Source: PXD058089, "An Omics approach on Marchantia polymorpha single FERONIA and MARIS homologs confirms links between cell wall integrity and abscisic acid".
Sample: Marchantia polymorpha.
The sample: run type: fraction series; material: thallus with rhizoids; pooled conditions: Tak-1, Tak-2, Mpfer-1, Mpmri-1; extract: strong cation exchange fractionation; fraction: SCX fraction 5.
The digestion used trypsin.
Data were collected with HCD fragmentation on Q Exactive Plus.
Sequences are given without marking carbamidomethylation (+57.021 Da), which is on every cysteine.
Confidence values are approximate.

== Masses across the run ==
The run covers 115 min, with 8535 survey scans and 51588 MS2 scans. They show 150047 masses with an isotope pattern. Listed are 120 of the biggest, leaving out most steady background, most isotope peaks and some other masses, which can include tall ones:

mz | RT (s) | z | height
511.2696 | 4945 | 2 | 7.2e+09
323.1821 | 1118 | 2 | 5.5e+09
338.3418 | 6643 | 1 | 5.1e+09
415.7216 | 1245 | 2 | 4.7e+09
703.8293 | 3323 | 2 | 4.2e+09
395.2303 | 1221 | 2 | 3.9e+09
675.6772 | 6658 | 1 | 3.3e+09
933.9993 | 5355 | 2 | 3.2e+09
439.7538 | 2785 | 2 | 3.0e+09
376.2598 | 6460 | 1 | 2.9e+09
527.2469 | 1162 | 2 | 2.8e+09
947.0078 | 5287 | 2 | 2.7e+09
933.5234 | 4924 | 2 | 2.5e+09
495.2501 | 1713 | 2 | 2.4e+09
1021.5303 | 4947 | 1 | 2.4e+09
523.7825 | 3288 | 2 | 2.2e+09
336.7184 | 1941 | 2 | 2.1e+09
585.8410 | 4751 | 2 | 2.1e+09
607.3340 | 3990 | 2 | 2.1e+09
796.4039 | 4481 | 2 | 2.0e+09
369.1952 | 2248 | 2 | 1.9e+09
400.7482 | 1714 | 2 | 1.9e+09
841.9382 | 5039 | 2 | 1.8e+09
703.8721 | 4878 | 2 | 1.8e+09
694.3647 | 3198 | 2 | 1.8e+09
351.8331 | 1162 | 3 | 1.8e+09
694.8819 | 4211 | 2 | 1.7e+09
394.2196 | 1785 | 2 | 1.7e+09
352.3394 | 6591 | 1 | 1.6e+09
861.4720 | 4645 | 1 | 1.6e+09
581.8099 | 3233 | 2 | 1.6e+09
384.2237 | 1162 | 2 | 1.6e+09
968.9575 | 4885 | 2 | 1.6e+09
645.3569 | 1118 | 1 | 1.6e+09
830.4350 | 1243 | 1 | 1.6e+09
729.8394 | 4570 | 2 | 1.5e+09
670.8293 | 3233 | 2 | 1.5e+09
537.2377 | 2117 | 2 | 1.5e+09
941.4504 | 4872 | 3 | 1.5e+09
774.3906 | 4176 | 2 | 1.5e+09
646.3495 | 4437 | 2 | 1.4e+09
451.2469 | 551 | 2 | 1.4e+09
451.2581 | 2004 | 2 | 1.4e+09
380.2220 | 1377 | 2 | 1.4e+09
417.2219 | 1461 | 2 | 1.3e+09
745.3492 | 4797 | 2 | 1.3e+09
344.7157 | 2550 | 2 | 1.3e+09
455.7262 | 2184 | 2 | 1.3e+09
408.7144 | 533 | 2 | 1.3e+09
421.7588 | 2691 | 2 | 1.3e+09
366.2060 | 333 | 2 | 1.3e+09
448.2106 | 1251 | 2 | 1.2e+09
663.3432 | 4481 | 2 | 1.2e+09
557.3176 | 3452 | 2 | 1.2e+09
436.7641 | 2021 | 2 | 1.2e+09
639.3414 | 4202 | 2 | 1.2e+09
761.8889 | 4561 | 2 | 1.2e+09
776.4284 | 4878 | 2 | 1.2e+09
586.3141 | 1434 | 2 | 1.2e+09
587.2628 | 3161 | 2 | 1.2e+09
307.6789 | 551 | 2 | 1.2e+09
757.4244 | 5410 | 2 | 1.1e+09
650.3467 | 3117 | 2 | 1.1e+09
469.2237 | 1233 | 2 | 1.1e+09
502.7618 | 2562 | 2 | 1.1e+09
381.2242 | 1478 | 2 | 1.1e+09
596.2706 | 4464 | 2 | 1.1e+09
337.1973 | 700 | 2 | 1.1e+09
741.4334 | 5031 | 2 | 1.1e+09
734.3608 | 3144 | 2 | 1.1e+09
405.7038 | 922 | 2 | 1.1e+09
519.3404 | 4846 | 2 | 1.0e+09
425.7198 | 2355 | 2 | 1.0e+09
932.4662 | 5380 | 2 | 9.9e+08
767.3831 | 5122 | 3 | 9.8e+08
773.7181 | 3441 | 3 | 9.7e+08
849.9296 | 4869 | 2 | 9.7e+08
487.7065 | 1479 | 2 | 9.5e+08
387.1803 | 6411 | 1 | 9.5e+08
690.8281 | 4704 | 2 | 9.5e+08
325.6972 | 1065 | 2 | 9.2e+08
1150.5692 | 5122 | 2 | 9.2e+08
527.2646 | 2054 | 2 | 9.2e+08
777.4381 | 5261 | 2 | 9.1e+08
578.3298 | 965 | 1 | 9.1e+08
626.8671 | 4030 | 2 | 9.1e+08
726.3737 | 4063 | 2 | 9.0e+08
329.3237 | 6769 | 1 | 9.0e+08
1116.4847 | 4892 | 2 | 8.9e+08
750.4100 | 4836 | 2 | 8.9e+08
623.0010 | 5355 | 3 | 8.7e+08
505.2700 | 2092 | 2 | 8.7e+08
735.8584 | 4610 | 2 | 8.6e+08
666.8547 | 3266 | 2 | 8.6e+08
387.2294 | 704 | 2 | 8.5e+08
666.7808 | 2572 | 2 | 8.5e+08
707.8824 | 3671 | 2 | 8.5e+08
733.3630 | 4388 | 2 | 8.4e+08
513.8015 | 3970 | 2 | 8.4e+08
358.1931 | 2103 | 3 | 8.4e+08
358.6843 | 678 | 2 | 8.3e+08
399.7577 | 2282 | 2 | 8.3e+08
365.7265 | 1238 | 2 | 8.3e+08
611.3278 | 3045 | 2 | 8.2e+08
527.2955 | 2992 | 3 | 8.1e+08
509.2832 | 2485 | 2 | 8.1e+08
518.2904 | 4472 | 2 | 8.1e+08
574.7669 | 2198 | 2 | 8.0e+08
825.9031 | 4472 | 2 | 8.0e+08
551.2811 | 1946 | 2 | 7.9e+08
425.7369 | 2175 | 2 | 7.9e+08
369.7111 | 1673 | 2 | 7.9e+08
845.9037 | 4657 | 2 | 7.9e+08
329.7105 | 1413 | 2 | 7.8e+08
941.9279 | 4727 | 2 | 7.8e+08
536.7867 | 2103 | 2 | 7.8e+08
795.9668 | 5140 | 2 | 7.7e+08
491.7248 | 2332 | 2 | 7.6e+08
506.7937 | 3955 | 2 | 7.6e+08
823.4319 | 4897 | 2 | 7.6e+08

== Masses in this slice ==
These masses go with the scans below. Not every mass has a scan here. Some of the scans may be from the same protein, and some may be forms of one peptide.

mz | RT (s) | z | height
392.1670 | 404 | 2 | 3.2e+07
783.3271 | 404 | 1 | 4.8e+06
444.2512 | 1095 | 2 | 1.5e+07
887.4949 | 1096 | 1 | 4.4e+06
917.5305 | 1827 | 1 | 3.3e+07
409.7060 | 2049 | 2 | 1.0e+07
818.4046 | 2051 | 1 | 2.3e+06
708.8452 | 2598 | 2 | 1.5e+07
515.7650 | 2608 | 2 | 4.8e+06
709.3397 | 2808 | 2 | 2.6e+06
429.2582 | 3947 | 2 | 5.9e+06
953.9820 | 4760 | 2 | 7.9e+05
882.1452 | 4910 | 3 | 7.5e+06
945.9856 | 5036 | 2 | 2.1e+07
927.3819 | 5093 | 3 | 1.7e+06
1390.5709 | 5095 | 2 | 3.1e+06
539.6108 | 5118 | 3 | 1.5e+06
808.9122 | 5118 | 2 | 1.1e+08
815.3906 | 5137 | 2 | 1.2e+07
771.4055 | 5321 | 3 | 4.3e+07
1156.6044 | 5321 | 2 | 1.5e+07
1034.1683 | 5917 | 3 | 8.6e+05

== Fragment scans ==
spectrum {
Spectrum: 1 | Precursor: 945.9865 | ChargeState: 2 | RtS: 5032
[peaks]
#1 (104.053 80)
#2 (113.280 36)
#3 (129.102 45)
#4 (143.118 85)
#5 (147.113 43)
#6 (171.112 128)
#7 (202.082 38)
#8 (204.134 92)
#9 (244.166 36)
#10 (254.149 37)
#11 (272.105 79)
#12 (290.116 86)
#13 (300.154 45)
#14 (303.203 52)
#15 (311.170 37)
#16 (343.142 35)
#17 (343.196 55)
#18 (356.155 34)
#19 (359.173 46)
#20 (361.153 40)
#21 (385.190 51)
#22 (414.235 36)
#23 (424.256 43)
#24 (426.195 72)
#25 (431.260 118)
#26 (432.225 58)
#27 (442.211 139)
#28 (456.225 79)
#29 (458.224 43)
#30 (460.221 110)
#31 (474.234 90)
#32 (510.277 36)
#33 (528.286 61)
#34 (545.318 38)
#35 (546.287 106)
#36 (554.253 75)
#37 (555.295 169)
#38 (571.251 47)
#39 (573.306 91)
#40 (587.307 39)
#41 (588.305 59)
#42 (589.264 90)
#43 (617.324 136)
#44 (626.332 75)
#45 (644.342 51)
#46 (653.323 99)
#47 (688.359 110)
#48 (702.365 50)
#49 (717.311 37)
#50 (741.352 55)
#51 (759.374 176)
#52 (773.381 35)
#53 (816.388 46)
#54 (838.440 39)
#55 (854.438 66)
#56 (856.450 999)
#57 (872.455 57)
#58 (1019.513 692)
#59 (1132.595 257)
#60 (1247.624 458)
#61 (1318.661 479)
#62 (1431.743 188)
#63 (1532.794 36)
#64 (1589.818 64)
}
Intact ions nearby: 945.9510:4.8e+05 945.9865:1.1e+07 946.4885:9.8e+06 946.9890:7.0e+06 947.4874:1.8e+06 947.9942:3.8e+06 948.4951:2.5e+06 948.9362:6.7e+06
Fragment matches: 147.113 = y1 +K | 204.134 = y2 +G | 303.203 = y3 +V | 431.260 = y4 +Q | 546.287 = y5 +D | 617.324 = y6 +A | 688.359 = y7 +A | 856.450 = y9 +PA | 1019.513 = y10 +Y | 1132.595 = y11 +I | 1247.624 = y12 +D | 1318.661 = y13 +A | 1431.743 = y14 +L | 1532.794 = y15 +T | 1589.818 = y16 +G | 171.112 = b2 +AV | 359.173 = b4 +MG | 460.221 = b5 +T | 573.306 = b6 +L | 644.342 = b7 +A | 759.374 = b8 +D | 872.455 = b9 +I | 129.102 = y1-H2O | 414.235 = y4-NH3 | 838.440 = y9-H2O | 442.211 = b5-H2O | 555.295 = b6-H2O | 626.332 = b7-H2O | 741.352 = b8-H2O | 854.438 = b9-H2O | 143.118 = a2 | 432.225 = a5 | 272.105 = internal MGT-H2O | 290.116 = internal MGT | 300.154 = internal LAD | 311.170 = internal PAAA | 343.196 = internal GTLA | 426.195 = internal PAAAD | 554.253 = internal PAAADQ | 104.053 = imm(M)
Proposed peptide: AVMGTLADIYPAAADQVGK, firm, 99%
Protein: RNA helicase (AXG93_1615s1420, A0A176VUK2)

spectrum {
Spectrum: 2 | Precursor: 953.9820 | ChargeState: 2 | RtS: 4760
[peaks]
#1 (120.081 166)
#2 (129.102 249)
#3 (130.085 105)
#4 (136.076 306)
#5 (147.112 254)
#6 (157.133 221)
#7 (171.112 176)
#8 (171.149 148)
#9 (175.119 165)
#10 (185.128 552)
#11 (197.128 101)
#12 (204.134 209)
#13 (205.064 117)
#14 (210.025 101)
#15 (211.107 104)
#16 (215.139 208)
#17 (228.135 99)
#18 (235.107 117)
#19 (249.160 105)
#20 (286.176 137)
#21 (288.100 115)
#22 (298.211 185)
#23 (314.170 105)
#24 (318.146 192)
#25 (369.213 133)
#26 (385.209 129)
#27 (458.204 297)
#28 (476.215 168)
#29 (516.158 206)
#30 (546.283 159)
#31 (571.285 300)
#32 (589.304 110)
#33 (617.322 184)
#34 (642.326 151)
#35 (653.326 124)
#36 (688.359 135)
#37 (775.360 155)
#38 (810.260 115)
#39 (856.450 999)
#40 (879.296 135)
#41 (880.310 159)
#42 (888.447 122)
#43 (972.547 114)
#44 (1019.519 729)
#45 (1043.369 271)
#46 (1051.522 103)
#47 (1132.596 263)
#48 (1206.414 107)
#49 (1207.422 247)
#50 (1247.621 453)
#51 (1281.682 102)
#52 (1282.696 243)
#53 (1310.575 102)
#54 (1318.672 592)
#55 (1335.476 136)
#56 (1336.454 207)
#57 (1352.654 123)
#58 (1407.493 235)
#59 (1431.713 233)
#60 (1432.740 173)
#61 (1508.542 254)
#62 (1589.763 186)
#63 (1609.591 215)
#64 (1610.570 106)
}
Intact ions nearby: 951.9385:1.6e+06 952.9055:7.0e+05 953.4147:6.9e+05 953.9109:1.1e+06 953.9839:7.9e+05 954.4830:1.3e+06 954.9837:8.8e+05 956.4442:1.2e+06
Compared with scan 1, this peptide measures about 15.99 Da heavier. Recurring here: that scan's y5, y6, y7, y9, y10, y11, y12 and y13. Shifted by that mass: scan 1's b5 to 476.215, b6 to 589.304, b8 to 775.360, b9 to 888.447.
Fragment matches: 147.112 = y1 +K | 204.134 = y2 +G | 546.283 = y5 +DQV | 617.322 = y6 +A | 688.359 = y7 +A | 856.450 = y9 +PA | 1019.519 = y10 +Y | 1132.596 = y11 +I | 1247.621 = y12 +D | 1318.672 = y13 +A | 171.112 = b2 +AV | 318.146 = b3 +M(+15.99) | 476.215 = b5 +GT | 589.304 = b6 +L | 775.360 = b8 +AD | 888.447 = b9 +I | 1051.522 = b10 +Y | 129.102 = y1-H2O | 130.085 = y1-NH3 | 286.176 = y3-NH3 | 458.204 = b5-H2O | 571.285 = b6-H2O | 642.326 = b7-H2O | 157.133 = internal LA-CO | 185.128 = internal LA | 197.128 = internal TL-H2O | 205.064 = internal M(+15.99)G | 215.139 = internal TL | 228.135 = internal QV | 136.076 = imm(Y)
Proposed peptide: AVM(+15.99)GTLADIYPAAADQVGK, firm, 99%
Protein: RNA helicase (AXG93_1615s1420, A0A176VUK2)

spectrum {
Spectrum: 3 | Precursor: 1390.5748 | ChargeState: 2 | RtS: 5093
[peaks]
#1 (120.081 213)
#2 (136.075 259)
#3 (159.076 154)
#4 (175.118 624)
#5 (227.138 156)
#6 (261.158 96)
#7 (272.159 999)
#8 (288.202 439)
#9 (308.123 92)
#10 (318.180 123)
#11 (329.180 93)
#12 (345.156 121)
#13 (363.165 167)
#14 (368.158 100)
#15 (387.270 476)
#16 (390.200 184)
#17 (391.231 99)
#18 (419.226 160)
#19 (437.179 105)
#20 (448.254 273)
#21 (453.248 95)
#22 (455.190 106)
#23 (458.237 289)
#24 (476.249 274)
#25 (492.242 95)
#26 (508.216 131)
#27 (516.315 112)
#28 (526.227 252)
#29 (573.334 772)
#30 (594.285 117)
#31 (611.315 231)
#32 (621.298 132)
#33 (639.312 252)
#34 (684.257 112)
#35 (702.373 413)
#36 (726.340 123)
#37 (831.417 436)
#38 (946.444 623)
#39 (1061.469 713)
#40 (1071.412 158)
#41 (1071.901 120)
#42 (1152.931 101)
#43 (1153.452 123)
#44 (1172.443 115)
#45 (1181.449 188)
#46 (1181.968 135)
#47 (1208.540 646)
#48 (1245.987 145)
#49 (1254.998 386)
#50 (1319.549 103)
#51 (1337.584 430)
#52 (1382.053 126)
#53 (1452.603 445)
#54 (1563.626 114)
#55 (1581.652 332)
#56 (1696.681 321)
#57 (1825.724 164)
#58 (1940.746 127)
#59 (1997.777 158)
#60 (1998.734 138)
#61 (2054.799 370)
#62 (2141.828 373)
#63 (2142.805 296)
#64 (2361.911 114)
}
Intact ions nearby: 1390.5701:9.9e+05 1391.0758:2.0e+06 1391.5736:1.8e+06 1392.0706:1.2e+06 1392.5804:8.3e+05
Fragment matches: 175.118 = y1 +R | 288.202 = y2 +L | 387.270 = y3 +V | 516.315 = y4 +E | 573.334 = y5 +G | 702.373 = y6 +E | 831.417 = y7 +E | 946.444 = y8 +D | 1061.469 = y9 +D | 1208.540 = y10 +F | 1337.584 = y11 +E | 1452.603 = y12 +D | 1581.652 = y13 +E | 1696.681 = y14 +D | 1825.724 = y15 +E | 1940.746 = y16 +D | 1997.777 = y17 +G | 2054.799 = y18 +G | 2141.828 = y19 +S | 1071.412 = y19++ | 2361.911 = y21 +GY | 1181.449 = y21++ | 1254.998 = y22++ +F | 159.076 = b2 +SA | 272.159 = b3 +I | 419.226 = b4 +F | 476.249 = b5 +G | 639.312 = b6 +Y | 726.340 = b7 +S | 1563.626 = y13-H2O | 1172.443 = y21-H2O++ | 1245.987 = y22-H2O++ | 458.237 = b5-H2O | 621.298 = b6-H2O | 391.231 = a4 | 448.254 = a5 | 611.315 = a6 | 1382.053 = precursor-NH3++ | 261.158 = internal IF | 308.123 = internal GYS | 318.180 = internal IFG | 368.158 = internal FGY | 455.190 = internal FGYS | 120.081 = imm(F) | 136.075 = imm(Y)
Proposed peptide: SAIFGYSGGDEDEDEFDDEEGEVLR, firm, 99%
Protein: RNA helicase (AXG93_1615s1420, A0A176VUK2)

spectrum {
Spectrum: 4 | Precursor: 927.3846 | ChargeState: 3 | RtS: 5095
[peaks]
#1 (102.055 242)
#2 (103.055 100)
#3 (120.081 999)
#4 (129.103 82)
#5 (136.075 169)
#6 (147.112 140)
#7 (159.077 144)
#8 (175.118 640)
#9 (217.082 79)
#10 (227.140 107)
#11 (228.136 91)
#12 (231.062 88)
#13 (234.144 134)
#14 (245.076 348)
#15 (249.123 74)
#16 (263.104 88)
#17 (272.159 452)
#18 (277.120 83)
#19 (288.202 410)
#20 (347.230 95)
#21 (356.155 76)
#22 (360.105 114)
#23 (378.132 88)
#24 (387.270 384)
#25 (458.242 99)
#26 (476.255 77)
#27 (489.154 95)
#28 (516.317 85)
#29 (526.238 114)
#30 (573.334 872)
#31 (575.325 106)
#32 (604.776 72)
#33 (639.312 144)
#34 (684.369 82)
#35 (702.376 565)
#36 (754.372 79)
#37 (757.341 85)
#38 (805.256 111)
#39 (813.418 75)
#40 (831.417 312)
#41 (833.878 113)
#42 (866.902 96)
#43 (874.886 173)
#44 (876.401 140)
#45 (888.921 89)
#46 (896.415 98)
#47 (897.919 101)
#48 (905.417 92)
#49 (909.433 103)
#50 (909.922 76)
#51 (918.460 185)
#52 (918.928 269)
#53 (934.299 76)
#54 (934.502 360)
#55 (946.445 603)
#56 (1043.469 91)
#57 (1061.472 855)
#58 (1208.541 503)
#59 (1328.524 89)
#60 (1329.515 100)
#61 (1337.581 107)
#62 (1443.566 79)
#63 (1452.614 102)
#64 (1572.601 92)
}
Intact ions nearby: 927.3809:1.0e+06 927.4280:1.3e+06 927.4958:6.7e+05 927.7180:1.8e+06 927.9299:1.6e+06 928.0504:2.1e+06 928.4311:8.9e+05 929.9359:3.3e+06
The same neutral mass as scan 3, at another charge and at about the same time. Shared peaks include scan 3's y5, y6, y7, y8, y9, y10, y11 and y12.
Fragment matches: 175.118 = y1 +R | 288.202 = y2 +L | 387.270 = y3 +V | 516.317 = y4 +E | 573.334 = y5 +G | 702.376 = y6 +E | 831.417 = y7 +E | 946.445 = y8 +D | 1061.472 = y9 +D | 1208.541 = y10 +F | 604.776 = y10++ | 1337.581 = y11 +E | 1452.614 = y12 +D | 159.077 = b2 +SA | 272.159 = b3 +I | 639.312 = b6 +FGY | 1328.524 = b13 | 1572.601 = b15 +DE | 684.369 = y6-H2O | 1043.469 = y9-H2O | 458.242 = b5-H2O | 217.082 = internal DE-CO | 231.062 = internal DD | 245.076 = internal DE | 249.123 = internal EF-CO | 263.104 = internal FD | 277.120 = internal EF | 360.105 = internal DED | 378.132 = internal FDD | 102.055 = imm(E) | 120.081 = imm(F) | 136.075 = imm(Y)
Proposed peptide: SAIFGYSGGDEDEDEFDDEEGEVLR, firm, 99%
Protein: RNA helicase (AXG93_1615s1420, A0A176VUK2)

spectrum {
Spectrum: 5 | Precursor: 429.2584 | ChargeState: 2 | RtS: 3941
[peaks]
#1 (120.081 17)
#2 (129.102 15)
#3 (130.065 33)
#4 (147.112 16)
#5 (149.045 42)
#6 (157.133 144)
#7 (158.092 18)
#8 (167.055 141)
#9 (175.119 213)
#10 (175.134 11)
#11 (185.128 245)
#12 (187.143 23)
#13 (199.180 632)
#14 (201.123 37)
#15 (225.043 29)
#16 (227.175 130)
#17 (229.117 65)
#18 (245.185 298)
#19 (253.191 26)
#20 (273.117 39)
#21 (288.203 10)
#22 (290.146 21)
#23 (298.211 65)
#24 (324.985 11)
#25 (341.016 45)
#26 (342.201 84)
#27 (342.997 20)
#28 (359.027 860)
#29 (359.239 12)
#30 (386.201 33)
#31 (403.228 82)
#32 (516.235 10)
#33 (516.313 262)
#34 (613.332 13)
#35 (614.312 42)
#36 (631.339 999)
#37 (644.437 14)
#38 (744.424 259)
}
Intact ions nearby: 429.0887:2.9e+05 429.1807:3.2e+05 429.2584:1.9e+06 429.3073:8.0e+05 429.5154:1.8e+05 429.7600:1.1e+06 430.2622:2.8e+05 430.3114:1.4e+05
Fragment matches: 175.119 = y1 +R | 290.146 = y2 +D | 403.228 = y3 +I | 516.313 = y4 +L | 631.339 = y5 +D | 744.424 = y6 +I | 227.175 = b2 +II | 342.201 = b3 +D | 158.092 = y1-NH3 | 273.117 = y2-NH3 | 386.201 = y3-NH3 | 613.332 = y5-H2O | 614.312 = y5-NH3 | 199.180 = a2 | 201.123 = internal ID-CO | 229.117 = internal ID
Proposed peptide: IIDLIDR, firm, 99%
Protein: RNA helicase (AXG93_1615s1420, A0A176VUK2)

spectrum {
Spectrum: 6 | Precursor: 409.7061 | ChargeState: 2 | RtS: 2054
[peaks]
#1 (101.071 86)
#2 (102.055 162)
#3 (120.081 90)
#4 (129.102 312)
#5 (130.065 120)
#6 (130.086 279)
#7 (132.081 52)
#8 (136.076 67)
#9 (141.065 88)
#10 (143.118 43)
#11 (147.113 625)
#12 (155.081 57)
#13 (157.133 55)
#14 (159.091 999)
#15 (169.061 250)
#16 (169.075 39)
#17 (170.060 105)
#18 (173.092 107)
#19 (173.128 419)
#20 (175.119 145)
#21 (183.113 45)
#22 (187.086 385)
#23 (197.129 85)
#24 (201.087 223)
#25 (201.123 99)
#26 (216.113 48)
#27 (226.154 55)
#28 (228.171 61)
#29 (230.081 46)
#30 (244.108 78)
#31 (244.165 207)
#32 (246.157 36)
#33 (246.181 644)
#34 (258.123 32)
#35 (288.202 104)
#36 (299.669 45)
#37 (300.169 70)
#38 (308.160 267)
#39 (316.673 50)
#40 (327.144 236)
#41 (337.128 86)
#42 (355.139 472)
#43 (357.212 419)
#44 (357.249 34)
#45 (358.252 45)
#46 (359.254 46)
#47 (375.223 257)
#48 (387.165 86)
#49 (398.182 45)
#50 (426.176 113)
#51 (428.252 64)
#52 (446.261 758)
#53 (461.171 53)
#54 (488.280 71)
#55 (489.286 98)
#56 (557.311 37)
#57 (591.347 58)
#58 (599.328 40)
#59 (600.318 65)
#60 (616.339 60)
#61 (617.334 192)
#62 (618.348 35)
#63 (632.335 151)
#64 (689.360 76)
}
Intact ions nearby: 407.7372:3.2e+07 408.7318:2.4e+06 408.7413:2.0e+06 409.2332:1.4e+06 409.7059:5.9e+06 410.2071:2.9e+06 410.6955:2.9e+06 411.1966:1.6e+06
Fragment matches: 147.113 = y1 +K | 246.181 = y2 +V | 375.223 = y3 +E | 446.261 = y4 +A | 632.335 = y5 +W | 316.673 = y5++ | 689.360 = y6 +G | 129.102 = y1-H2O | 130.086 = y1-NH3 | 228.171 = y2-H2O | 357.212 = y3-H2O | 428.252 = y4-H2O | 308.160 = y5-NH3++ | 169.061 = b2-H2O | 355.139 = b3-H2O | 426.176 = b4-H2O | 102.055 = a1 | 173.092 = internal AE-CO | 201.087 = internal AE | 216.113 = internal GW-CO | 244.108 = internal GW | 258.123 = internal WA | 387.165 = internal WAE | 159.091 = imm(W)
Proposed peptide: EGWAEVK, firm, 99%
Protein: SUI1 domain-containing protein (MARPO_0055s0060, A0A2R6WVD0)

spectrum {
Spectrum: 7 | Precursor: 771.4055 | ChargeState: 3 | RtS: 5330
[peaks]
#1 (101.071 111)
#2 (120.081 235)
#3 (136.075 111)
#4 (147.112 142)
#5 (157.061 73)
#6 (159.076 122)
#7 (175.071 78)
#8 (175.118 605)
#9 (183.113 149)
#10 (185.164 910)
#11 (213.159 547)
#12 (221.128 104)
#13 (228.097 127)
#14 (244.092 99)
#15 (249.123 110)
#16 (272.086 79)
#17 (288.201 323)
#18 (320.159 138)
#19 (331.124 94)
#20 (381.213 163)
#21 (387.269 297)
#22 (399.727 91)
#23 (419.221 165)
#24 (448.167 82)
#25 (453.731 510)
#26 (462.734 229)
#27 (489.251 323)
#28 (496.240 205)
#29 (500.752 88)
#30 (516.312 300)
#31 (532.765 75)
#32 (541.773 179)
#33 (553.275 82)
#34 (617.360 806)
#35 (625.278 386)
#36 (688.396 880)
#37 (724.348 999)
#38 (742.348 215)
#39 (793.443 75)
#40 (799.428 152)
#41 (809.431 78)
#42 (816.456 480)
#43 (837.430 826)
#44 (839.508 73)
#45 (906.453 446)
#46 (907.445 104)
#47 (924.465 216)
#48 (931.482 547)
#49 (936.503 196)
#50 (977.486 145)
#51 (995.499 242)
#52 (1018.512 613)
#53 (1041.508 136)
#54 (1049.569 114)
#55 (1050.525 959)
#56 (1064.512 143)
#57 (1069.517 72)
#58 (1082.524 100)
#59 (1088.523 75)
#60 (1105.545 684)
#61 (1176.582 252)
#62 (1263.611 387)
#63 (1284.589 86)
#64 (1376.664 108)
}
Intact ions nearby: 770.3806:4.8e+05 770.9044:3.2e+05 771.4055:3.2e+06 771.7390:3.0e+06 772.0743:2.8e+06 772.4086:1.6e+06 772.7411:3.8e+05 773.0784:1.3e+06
Fragment matches: 175.118 = y1 +R | 288.201 = y2 +I | 387.269 = y3 +V | 516.312 = y4 +E | 617.360 = y5 +T | 688.396 = y6 +A | 816.456 = y7 +Q | 931.482 = y8 +D | 1018.512 = y9 +S | 1105.545 = y10 +S | 553.275 = y10++ | 1176.582 = y11 +A | 1263.611 = y12 +S | 1050.525 = y20++ | 213.159 = b2 +IV | 837.430 = b8 | 936.503 = b9 +V | 799.428 = y7-NH3 | 399.727 = y7-H2O++ | 500.752 = y9-H2O++ | 1088.523 = y10-NH3 | 1041.508 = y20-H2O++ | 185.164 = a2 | 157.061 = internal SS-H2O | 159.076 = internal SA | 175.071 = internal SS | 244.092 = internal DQ | 331.124 = internal SDQ | 381.213 = internal VPPS | 496.240 = internal PPSVD | 625.278 = internal PPSVDE | 101.071 = imm(Q)
Proposed peptide: IVPPSVDEVLSASSDQATEVIR, firm, 99%
Protein: RNA helicase (AXG93_1615s1420, A0A176VUK2)

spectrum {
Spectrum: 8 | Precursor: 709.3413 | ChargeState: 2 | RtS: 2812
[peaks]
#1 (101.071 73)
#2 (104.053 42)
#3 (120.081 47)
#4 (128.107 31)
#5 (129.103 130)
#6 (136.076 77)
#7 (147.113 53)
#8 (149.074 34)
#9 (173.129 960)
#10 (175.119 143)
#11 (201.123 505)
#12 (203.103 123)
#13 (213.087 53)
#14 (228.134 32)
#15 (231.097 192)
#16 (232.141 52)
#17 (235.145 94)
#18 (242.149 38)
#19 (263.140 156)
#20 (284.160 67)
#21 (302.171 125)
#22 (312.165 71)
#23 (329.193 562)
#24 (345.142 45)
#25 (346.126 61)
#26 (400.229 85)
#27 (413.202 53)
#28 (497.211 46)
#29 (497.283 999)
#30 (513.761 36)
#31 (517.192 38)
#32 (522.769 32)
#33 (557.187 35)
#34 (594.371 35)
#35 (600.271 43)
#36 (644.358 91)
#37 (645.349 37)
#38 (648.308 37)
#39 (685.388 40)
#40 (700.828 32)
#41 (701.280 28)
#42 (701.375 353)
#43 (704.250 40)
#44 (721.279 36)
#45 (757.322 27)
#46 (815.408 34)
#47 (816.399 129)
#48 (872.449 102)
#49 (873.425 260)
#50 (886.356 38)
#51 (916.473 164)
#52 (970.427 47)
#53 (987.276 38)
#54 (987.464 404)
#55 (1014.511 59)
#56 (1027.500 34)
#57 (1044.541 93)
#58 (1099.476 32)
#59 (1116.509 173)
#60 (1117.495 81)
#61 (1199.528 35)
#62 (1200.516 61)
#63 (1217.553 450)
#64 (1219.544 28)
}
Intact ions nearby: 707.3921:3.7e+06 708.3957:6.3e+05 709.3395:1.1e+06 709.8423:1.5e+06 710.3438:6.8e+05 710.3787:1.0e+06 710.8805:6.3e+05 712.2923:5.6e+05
Fragment matches: 175.119 = y1 +R | 232.141 = y2 +G | 329.193 = y3 +P | 400.229 = y4 +A | 497.283 = y5 +P | 644.358 = y6 +F | 701.375 = y7 +G | 816.399 = y8 +N(+0.98) | 873.425 = y9 +G | 987.464 = y10 +N | 1116.509 = y11 +E | 1217.553 = y12 +T | 201.123 = b2 +TV | 302.171 = b3 +T | 312.165 = y3-NH3 | 1099.476 = y11-NH3 | 600.271 = y12-H2O++ | 284.160 = b3-H2O | 413.202 = b4-H2O | 173.129 = a2 | 700.828 = precursor-NH3++ | 203.103 = internal TE-CO | 213.087 = internal TE-H2O | 231.097 = internal TE | 345.142 = internal TEN | 120.081 = imm(F)
Proposed peptide: TVTENGN(+0.98)GFPAPGR, firm, 99%
Protein: RNA helicase (AXG93_1615s1420, A0A176VUK2)

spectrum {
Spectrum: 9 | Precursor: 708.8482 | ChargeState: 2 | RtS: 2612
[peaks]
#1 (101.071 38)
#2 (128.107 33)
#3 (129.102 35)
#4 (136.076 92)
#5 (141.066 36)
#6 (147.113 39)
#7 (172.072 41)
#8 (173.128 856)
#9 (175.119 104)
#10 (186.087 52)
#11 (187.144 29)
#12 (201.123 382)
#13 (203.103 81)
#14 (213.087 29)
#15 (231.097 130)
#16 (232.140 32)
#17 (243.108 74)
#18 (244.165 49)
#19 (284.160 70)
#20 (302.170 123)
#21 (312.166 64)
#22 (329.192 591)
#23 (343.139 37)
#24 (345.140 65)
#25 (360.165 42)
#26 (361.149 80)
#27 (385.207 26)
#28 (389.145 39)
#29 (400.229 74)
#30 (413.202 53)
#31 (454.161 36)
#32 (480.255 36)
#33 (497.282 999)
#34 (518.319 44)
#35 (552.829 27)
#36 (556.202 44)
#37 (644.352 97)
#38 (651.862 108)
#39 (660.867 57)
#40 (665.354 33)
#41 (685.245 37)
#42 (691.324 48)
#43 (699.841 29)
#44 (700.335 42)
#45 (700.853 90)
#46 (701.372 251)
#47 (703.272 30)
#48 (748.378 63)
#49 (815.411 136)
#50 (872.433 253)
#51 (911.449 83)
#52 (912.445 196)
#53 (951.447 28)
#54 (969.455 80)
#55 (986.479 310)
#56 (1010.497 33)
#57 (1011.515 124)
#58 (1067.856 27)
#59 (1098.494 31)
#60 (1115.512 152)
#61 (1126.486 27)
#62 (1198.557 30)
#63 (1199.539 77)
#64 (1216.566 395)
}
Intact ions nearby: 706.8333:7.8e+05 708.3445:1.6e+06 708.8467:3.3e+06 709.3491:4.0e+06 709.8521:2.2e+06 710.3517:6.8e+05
Against scan 8, the neutral mass is about 0.99 Da lighter. Shared peaks include that scan's b3, y1, y2, y3, y4, y5, y6 and y7. Shifted by that mass: scan 8's y8 to 815.411, y9 to 872.433, y10 to 986.479, y11 to 1115.512, y12 to 1216.566.
Fragment matches: 175.119 = y1 +R | 232.140 = y2 +G | 329.192 = y3 +P | 400.229 = y4 +A | 497.282 = y5 +P | 644.352 = y6 +F | 701.372 = y7 +G | 815.411 = y8 +N | 872.433 = y9 +G | 986.479 = y10 +N | 1115.512 = y11 +E | 1216.566 = y12 +T | 201.123 = b2 +TV | 302.170 = b3 +T | 312.166 = y3-NH3 | 480.255 = y5-NH3 | 969.455 = y10-NH3 | 1098.494 = y11-NH3 | 1198.557 = y12-H2O | 1199.539 = y12-NH3 | 284.160 = b3-H2O | 413.202 = b4-H2O | 173.128 = a2 | 699.841 = precursor-H2O++ | 700.335 = precursor-NH3++ | 172.072 = internal NG | 203.103 = internal TE-CO | 213.087 = internal TE-H2O | 231.097 = internal TE | 345.140 = internal TEN
Proposed peptide: TVTENGNGFPAPGR, firm, 99%
Protein: RNA helicase (AXG93_1615s1420, A0A176VUK2)

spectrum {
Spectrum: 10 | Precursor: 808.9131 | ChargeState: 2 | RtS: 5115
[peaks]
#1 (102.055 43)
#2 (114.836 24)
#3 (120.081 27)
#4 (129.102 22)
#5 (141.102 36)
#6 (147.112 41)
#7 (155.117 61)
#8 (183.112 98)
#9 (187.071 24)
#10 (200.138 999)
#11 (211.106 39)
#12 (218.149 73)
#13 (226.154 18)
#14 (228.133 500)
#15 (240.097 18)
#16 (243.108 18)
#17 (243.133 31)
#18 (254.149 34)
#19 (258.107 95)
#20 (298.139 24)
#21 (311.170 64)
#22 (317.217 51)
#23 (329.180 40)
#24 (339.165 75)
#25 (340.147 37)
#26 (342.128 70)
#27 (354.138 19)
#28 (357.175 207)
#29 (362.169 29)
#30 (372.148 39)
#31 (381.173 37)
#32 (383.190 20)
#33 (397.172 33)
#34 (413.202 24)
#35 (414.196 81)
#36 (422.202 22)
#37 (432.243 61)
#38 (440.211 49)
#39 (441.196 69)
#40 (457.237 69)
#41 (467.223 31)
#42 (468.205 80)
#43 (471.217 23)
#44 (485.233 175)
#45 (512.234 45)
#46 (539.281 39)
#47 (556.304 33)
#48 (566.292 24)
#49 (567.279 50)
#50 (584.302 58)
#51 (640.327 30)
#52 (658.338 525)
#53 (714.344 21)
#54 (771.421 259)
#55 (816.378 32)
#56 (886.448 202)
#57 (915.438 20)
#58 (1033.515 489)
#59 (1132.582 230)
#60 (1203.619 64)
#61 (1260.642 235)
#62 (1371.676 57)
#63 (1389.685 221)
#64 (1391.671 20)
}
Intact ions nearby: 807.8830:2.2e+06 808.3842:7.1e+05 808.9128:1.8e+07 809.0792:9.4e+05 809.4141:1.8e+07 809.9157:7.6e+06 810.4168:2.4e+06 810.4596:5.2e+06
Fragment matches: 147.112 = y1 +K | 218.149 = y2 +A | 317.217 = y3 +V | 432.243 = y4 +D | 658.338 = y6 +PE | 771.421 = y7 +L | 886.448 = y8 +D | 1033.515 = y9 +F | 1132.582 = y10 +V | 1203.619 = y11 +A | 1260.642 = y12 +G | 1389.685 = y13 +E | 228.133 = b2 +NI | 357.175 = b3 +E | 414.196 = b4 +G | 485.233 = b5 +A | 584.302 = b6 +V | 129.102 = y1-H2O | 640.327 = y6-H2O | 1371.676 = y13-H2O | 211.106 = b2-NH3 | 339.165 = b3-H2O | 340.147 = b3-NH3 | 397.172 = b4-NH3 | 467.223 = b5-H2O | 468.205 = b5-NH3 | 566.292 = b6-H2O | 567.279 = b6-NH3 | 714.344 = b7-NH3 | 200.138 = a2 | 329.180 = a3 | 457.237 = a5 | 556.304 = a6 | 187.071 = internal EG | 240.097 = internal EGA-H2O | 243.133 = internal IE | 258.107 = internal EGA | 342.128 = internal PED | 362.169 = internal VFD | 441.196 = internal PEDV | 512.234 = internal PEDVA | 102.055 = imm(E) | 120.081 = imm(F)
Proposed peptide: NIEGAVFDLPEDVAK, firm, 99%
Protein: RNA helicase (AXG93_1615s1420, A0A176VUK2)

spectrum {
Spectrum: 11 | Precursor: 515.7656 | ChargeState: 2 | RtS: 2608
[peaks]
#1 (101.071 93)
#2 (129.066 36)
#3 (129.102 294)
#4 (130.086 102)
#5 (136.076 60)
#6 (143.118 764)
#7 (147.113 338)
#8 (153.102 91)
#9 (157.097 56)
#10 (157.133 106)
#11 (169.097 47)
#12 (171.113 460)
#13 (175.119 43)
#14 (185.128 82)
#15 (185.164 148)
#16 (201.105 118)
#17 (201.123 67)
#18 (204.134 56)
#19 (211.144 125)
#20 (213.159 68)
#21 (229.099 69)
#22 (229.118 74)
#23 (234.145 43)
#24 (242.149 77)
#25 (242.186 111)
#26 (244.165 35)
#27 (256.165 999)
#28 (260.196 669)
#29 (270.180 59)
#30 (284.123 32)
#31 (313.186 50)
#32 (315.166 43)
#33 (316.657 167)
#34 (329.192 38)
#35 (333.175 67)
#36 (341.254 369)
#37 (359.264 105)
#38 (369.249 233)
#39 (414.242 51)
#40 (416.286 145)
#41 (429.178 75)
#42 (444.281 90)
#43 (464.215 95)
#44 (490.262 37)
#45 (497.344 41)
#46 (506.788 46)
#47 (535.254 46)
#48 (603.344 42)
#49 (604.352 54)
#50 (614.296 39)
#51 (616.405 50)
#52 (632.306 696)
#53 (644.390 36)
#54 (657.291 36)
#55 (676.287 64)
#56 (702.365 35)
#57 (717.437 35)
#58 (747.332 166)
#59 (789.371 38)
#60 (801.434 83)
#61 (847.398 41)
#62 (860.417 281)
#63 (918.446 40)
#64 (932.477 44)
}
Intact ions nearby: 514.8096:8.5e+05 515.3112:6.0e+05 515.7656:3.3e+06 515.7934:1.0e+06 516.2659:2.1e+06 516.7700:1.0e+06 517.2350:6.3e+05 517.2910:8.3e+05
Fragment matches: 147.113 = y1 +K | 204.134 = y2 +G | 333.175 = y3 +E | 464.215 = y4 +M | 535.254 = y5 +A | 632.306 = y6 +P | 316.657 = y6++ | 747.332 = y7 +D | 860.417 = y8 +L | 171.113 = b2 +AV | 129.102 = y1-H2O | 130.086 = y1-NH3 | 315.166 = y3-H2O | 614.296 = y6-H2O | 153.102 = b2-H2O | 143.118 = a2 | 284.123 = internal DPA | 429.178 = internal PAME
Proposed peptide: AVLDPAMEGK, firm, 99%
Protein: RNA helicase (AXG93_1615s1420, A0A176VUK2)

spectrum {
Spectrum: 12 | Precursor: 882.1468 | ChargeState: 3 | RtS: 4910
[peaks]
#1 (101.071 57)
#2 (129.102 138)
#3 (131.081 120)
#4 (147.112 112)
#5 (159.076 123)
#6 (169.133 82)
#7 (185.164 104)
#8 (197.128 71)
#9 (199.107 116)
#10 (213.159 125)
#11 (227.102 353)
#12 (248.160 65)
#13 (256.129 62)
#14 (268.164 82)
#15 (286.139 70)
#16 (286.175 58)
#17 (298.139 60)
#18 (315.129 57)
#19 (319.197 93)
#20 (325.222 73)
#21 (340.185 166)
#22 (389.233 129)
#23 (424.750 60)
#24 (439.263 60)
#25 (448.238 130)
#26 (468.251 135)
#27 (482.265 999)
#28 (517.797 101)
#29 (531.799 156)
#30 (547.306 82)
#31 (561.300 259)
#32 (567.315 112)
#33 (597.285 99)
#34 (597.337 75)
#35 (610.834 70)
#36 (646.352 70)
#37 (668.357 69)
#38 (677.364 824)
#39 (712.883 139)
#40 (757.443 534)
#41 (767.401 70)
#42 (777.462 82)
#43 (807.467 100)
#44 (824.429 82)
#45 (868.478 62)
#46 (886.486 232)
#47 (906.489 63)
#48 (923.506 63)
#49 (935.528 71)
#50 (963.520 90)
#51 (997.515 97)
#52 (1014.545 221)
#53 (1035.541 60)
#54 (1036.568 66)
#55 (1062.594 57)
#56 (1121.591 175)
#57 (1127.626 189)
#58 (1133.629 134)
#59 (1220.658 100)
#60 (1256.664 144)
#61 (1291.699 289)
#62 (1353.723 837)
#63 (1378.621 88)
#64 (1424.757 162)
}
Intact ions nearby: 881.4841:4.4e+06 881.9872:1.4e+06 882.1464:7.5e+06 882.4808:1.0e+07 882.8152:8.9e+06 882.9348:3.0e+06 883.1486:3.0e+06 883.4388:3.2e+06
Fragment matches: 147.112 = y1 +K | 248.160 = y2 +T | 319.197 = y3 +A | 448.238 = y4 +E | 547.306 = y5 +V | 757.443 = y7 +PI | 886.486 = y8 +E | 1014.545 = y9 +Q | 1127.626 = y10 +L | 1256.664 = y11 +E | 1353.723 = y12 +P | 677.364 = y12++ | 1424.757 = y13 +A | 712.883 = y13++ | 159.076 = b2 +SA | 256.129 = b3 +P | 597.337 = b6 +VKN | 807.467 = b8 +PL | 935.528 = b9 +Q | 1121.591 = b11 +AD | 561.300 = b11++ | 1220.658 = b12 +V | 610.834 = b12++ | 1291.699 = b13 +A | 646.352 = b13++ | 129.102 = y1-H2O | 868.478 = y8-H2O | 997.515 = y9-NH3 | 668.357 = y12-H2O++ | 131.081 = a2 | 169.133 = internal PV-CO | 185.164 = internal IV-CO | 197.128 = internal PV | 199.107 = internal PE-CO | 213.159 = internal IV | 227.102 = internal PE | 268.164 = internal APV | 286.139 = internal ADV | 298.139 = internal APE | 315.129 = internal QAD | 325.222 = internal PVK | 340.185 = internal PEL | 439.263 = internal PVKN | 597.285 = internal PELQE | 101.071 = imm(Q)
Proposed peptide: SAPVKNPLQADVAPELQEPIVEATK, firm, 99%
Protein: SUI1 domain-containing protein (MARPO_0055s0060, A0A2R6WVD0)

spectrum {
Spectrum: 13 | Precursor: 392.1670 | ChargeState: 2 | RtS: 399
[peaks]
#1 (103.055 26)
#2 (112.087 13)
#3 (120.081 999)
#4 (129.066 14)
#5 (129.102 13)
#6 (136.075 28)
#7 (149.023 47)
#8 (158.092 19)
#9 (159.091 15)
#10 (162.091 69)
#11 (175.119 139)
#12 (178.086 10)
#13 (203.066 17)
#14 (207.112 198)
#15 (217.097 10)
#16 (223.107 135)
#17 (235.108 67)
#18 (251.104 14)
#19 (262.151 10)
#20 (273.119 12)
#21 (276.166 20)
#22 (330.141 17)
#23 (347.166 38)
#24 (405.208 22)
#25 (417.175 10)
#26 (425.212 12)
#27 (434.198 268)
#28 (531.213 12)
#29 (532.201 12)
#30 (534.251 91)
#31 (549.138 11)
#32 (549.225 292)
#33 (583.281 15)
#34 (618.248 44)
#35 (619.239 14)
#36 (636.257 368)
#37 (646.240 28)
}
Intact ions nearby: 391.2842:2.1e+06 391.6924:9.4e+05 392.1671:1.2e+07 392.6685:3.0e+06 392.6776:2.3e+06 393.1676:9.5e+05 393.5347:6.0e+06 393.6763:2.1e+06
Fragment matches: 175.119 = y1 +R | 347.166 = y3 +GD | 434.198 = y4 +S | 549.225 = y5 +D | 636.257 = y6 +S | 235.108 = b2 +FS | 158.092 = y1-NH3 | 273.119 = y2-NH3 | 330.141 = y3-NH3 | 417.175 = y4-NH3 | 531.213 = y5-H2O | 532.201 = y5-NH3 | 618.248 = y6-H2O | 217.097 = b2-H2O | 207.112 = a2 | 203.066 = internal SD | 112.087 = imm(R-NH3) | 120.081 = imm(F)
Proposed peptide: FSDSGDR, firm, 99%
Protein: RNA helicase (AXG93_1615s1420, A0A176VUK2)

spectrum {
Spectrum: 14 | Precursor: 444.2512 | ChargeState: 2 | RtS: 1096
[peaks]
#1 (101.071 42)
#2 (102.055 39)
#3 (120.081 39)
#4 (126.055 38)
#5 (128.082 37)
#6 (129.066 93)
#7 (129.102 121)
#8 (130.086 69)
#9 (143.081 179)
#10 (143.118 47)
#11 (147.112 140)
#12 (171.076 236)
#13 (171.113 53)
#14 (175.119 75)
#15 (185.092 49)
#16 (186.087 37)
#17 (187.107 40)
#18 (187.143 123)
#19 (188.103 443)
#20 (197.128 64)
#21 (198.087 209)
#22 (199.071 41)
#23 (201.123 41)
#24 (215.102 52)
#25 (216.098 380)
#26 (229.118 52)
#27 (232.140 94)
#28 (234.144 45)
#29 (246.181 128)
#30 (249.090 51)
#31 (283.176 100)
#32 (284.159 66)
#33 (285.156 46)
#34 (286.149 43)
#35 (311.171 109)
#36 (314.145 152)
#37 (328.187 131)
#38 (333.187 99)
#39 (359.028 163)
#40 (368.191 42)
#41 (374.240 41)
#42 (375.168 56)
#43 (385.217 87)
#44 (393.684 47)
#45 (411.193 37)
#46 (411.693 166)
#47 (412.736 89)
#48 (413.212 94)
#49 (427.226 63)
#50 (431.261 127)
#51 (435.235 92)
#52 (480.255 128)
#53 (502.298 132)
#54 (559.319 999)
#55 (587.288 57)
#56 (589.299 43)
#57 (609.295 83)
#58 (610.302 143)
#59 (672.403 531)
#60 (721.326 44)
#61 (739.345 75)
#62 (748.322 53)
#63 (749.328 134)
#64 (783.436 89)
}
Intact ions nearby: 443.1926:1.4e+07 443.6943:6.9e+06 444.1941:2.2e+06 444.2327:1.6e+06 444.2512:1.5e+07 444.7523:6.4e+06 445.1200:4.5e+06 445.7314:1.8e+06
Fragment matches: 147.112 = y1 +K | 246.181 = y2 +V | 374.240 = y4 +GA | 431.261 = y5 +G | 502.298 = y6 +A | 559.319 = y7 +G | 672.403 = y8 +L | 216.098 = b2 +NT | 129.102 = y1-H2O | 130.086 = y1-NH3 | 198.087 = b2-H2O | 199.071 = b2-NH3 | 311.171 = b3-H2O | 368.191 = b4-H2O | 188.103 = a2 | 101.071 = internal GA-CO | 129.066 = internal GA | 143.118 = internal LG-CO | 171.113 = internal LG | 186.087 = internal GAG | 285.156 = internal GGAV
Proposed peptide: NTLGAGGAVK, firm, 99%
Protein: SUI1 domain-containing protein (MARPO_0055s0060, A0A2R6WVD0)

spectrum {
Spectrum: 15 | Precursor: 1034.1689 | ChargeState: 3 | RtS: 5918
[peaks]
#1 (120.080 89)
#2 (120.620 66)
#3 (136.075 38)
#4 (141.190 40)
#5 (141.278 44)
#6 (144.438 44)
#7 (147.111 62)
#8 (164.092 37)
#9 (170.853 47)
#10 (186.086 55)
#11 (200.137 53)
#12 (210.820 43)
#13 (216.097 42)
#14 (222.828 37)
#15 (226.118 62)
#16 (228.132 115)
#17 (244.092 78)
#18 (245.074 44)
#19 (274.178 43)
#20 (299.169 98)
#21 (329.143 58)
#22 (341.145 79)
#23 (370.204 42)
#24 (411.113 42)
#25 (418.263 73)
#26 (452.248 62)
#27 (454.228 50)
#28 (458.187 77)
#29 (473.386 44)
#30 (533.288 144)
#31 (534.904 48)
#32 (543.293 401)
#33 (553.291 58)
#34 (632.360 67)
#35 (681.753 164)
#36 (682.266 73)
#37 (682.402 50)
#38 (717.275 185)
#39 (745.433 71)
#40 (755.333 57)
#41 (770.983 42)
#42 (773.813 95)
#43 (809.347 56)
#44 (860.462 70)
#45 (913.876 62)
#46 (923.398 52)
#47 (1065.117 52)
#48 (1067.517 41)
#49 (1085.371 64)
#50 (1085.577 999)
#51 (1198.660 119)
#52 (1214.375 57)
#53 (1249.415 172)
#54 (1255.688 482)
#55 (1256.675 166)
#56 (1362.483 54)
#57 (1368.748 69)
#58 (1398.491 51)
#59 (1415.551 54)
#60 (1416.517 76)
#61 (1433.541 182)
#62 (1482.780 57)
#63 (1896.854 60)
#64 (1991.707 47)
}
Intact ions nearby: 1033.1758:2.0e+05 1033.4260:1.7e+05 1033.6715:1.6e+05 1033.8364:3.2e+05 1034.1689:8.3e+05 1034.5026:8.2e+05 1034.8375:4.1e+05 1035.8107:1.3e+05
Fragment matches: 147.111 = y1 +K | 418.263 = y4 +SLA | 533.288 = y5 +D | 632.360 = y6 +V | 745.433 = y7 +I | 860.462 = y8 +D | 1085.577 = y10 +PQ | 543.293 = y10++ | 1198.660 = y11 +L | 1255.688 = y12 +G | 1368.748 = y13 +L | 1482.780 = y14 +N | 329.143 = b3 +VDN | 458.187 = b4 +E | 1249.415 = b11 | 1362.483 = b12 +L | 1433.541 = b13 +A | 200.137 = y2-H2O | 1415.551 = b13-H2O | 1416.517 = b13-NH3 | 186.086 = internal AN | 216.097 = internal NE-CO | 226.118 = internal PQ | 228.132 = internal NL | 244.092 = internal NE | 245.074 = internal DE | 299.169 = internal IAN | 341.145 = internal PQD | 370.204 = internal AIAN | 454.228 = internal LPQD | 553.291 = internal PQDIV
Proposed peptide: VDNESTDDEDELAIANLGLPQDIVDSLAK via the M+1 peak, firm, 98%
Protein: RNA helicase (AXG93_1615s1420, A0A176VUK2)

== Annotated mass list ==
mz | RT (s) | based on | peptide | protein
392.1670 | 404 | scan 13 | FSDSGDR | RNA helicase (A0A176VUK2)
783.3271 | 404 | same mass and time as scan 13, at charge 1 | FSDSGDR | RNA helicase (A0A176VUK2)
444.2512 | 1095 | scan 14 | NTLGAGGAVK | SUI1 domain-containing protein (A0A2R6WVD0)
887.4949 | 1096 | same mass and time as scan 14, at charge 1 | NTLGAGGAVK | SUI1 domain-containing protein (A0A2R6WVD0)
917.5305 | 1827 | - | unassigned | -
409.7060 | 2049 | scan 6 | EGWAEVK | SUI1 domain-containing protein (A0A2R6WVD0)
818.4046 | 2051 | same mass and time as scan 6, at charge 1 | EGWAEVK | SUI1 domain-containing protein (A0A2R6WVD0)
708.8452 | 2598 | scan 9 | TVTENGNGFPAPGR | RNA helicase (A0A176VUK2)
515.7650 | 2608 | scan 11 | AVLDPAMEGK | RNA helicase (A0A176VUK2)
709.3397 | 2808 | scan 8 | TVTENGN(+0.98)GFPAPGR | RNA helicase (A0A176VUK2)
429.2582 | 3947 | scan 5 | IIDLIDR | RNA helicase (A0A176VUK2)
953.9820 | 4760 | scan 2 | AVM(+15.99)GTLADIYPAAADQVGK | RNA helicase (A0A176VUK2)
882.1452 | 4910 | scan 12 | SAPVKNPLQADVAPELQEPIVEATK | SUI1 domain-containing protein (A0A2R6WVD0)
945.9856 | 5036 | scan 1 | AVMGTLADIYPAAADQVGK | RNA helicase (A0A176VUK2)
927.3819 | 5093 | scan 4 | SAIFGYSGGDEDEDEFDDEEGEVLR | RNA helicase (A0A176VUK2)
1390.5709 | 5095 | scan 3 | SAIFGYSGGDEDEDEFDDEEGEVLR | RNA helicase (A0A176VUK2)
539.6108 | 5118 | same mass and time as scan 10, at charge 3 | NIEGAVFDLPEDVAK | RNA helicase (A0A176VUK2)
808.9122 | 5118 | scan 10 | NIEGAVFDLPEDVAK | RNA helicase (A0A176VUK2)
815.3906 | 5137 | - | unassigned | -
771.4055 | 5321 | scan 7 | IVPPSVDEVLSASSDQATEVIR | RNA helicase (A0A176VUK2)
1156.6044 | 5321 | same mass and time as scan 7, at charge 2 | IVPPSVDEVLSASSDQATEVIR | RNA helicase (A0A176VUK2)
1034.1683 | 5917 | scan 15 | VDNESTDDEDELAIANLGLPQDIVDSLAK via the M+1 peak | RNA helicase (A0A176VUK2)

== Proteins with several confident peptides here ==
- Scans 1, 2, 3, 4, 5, 7, 8, 9, 10, 11, 13 and 15: 9 peptides of RNA helicase (AXG93_1615s1420, A0A176VUK2). These scans cover residues 192-259, 271-280, 379-385, 616-637, 710-728, 736-750 and 833-839 of its 966 residues.
- Scans 6, 12 and 14: 3 peptides of SUI1 domain-containing protein (MARPO_0055s0060, A0A2R6WVD0). These scans cover residues 57-63, 84-108 and 138-147 of its 177 residues.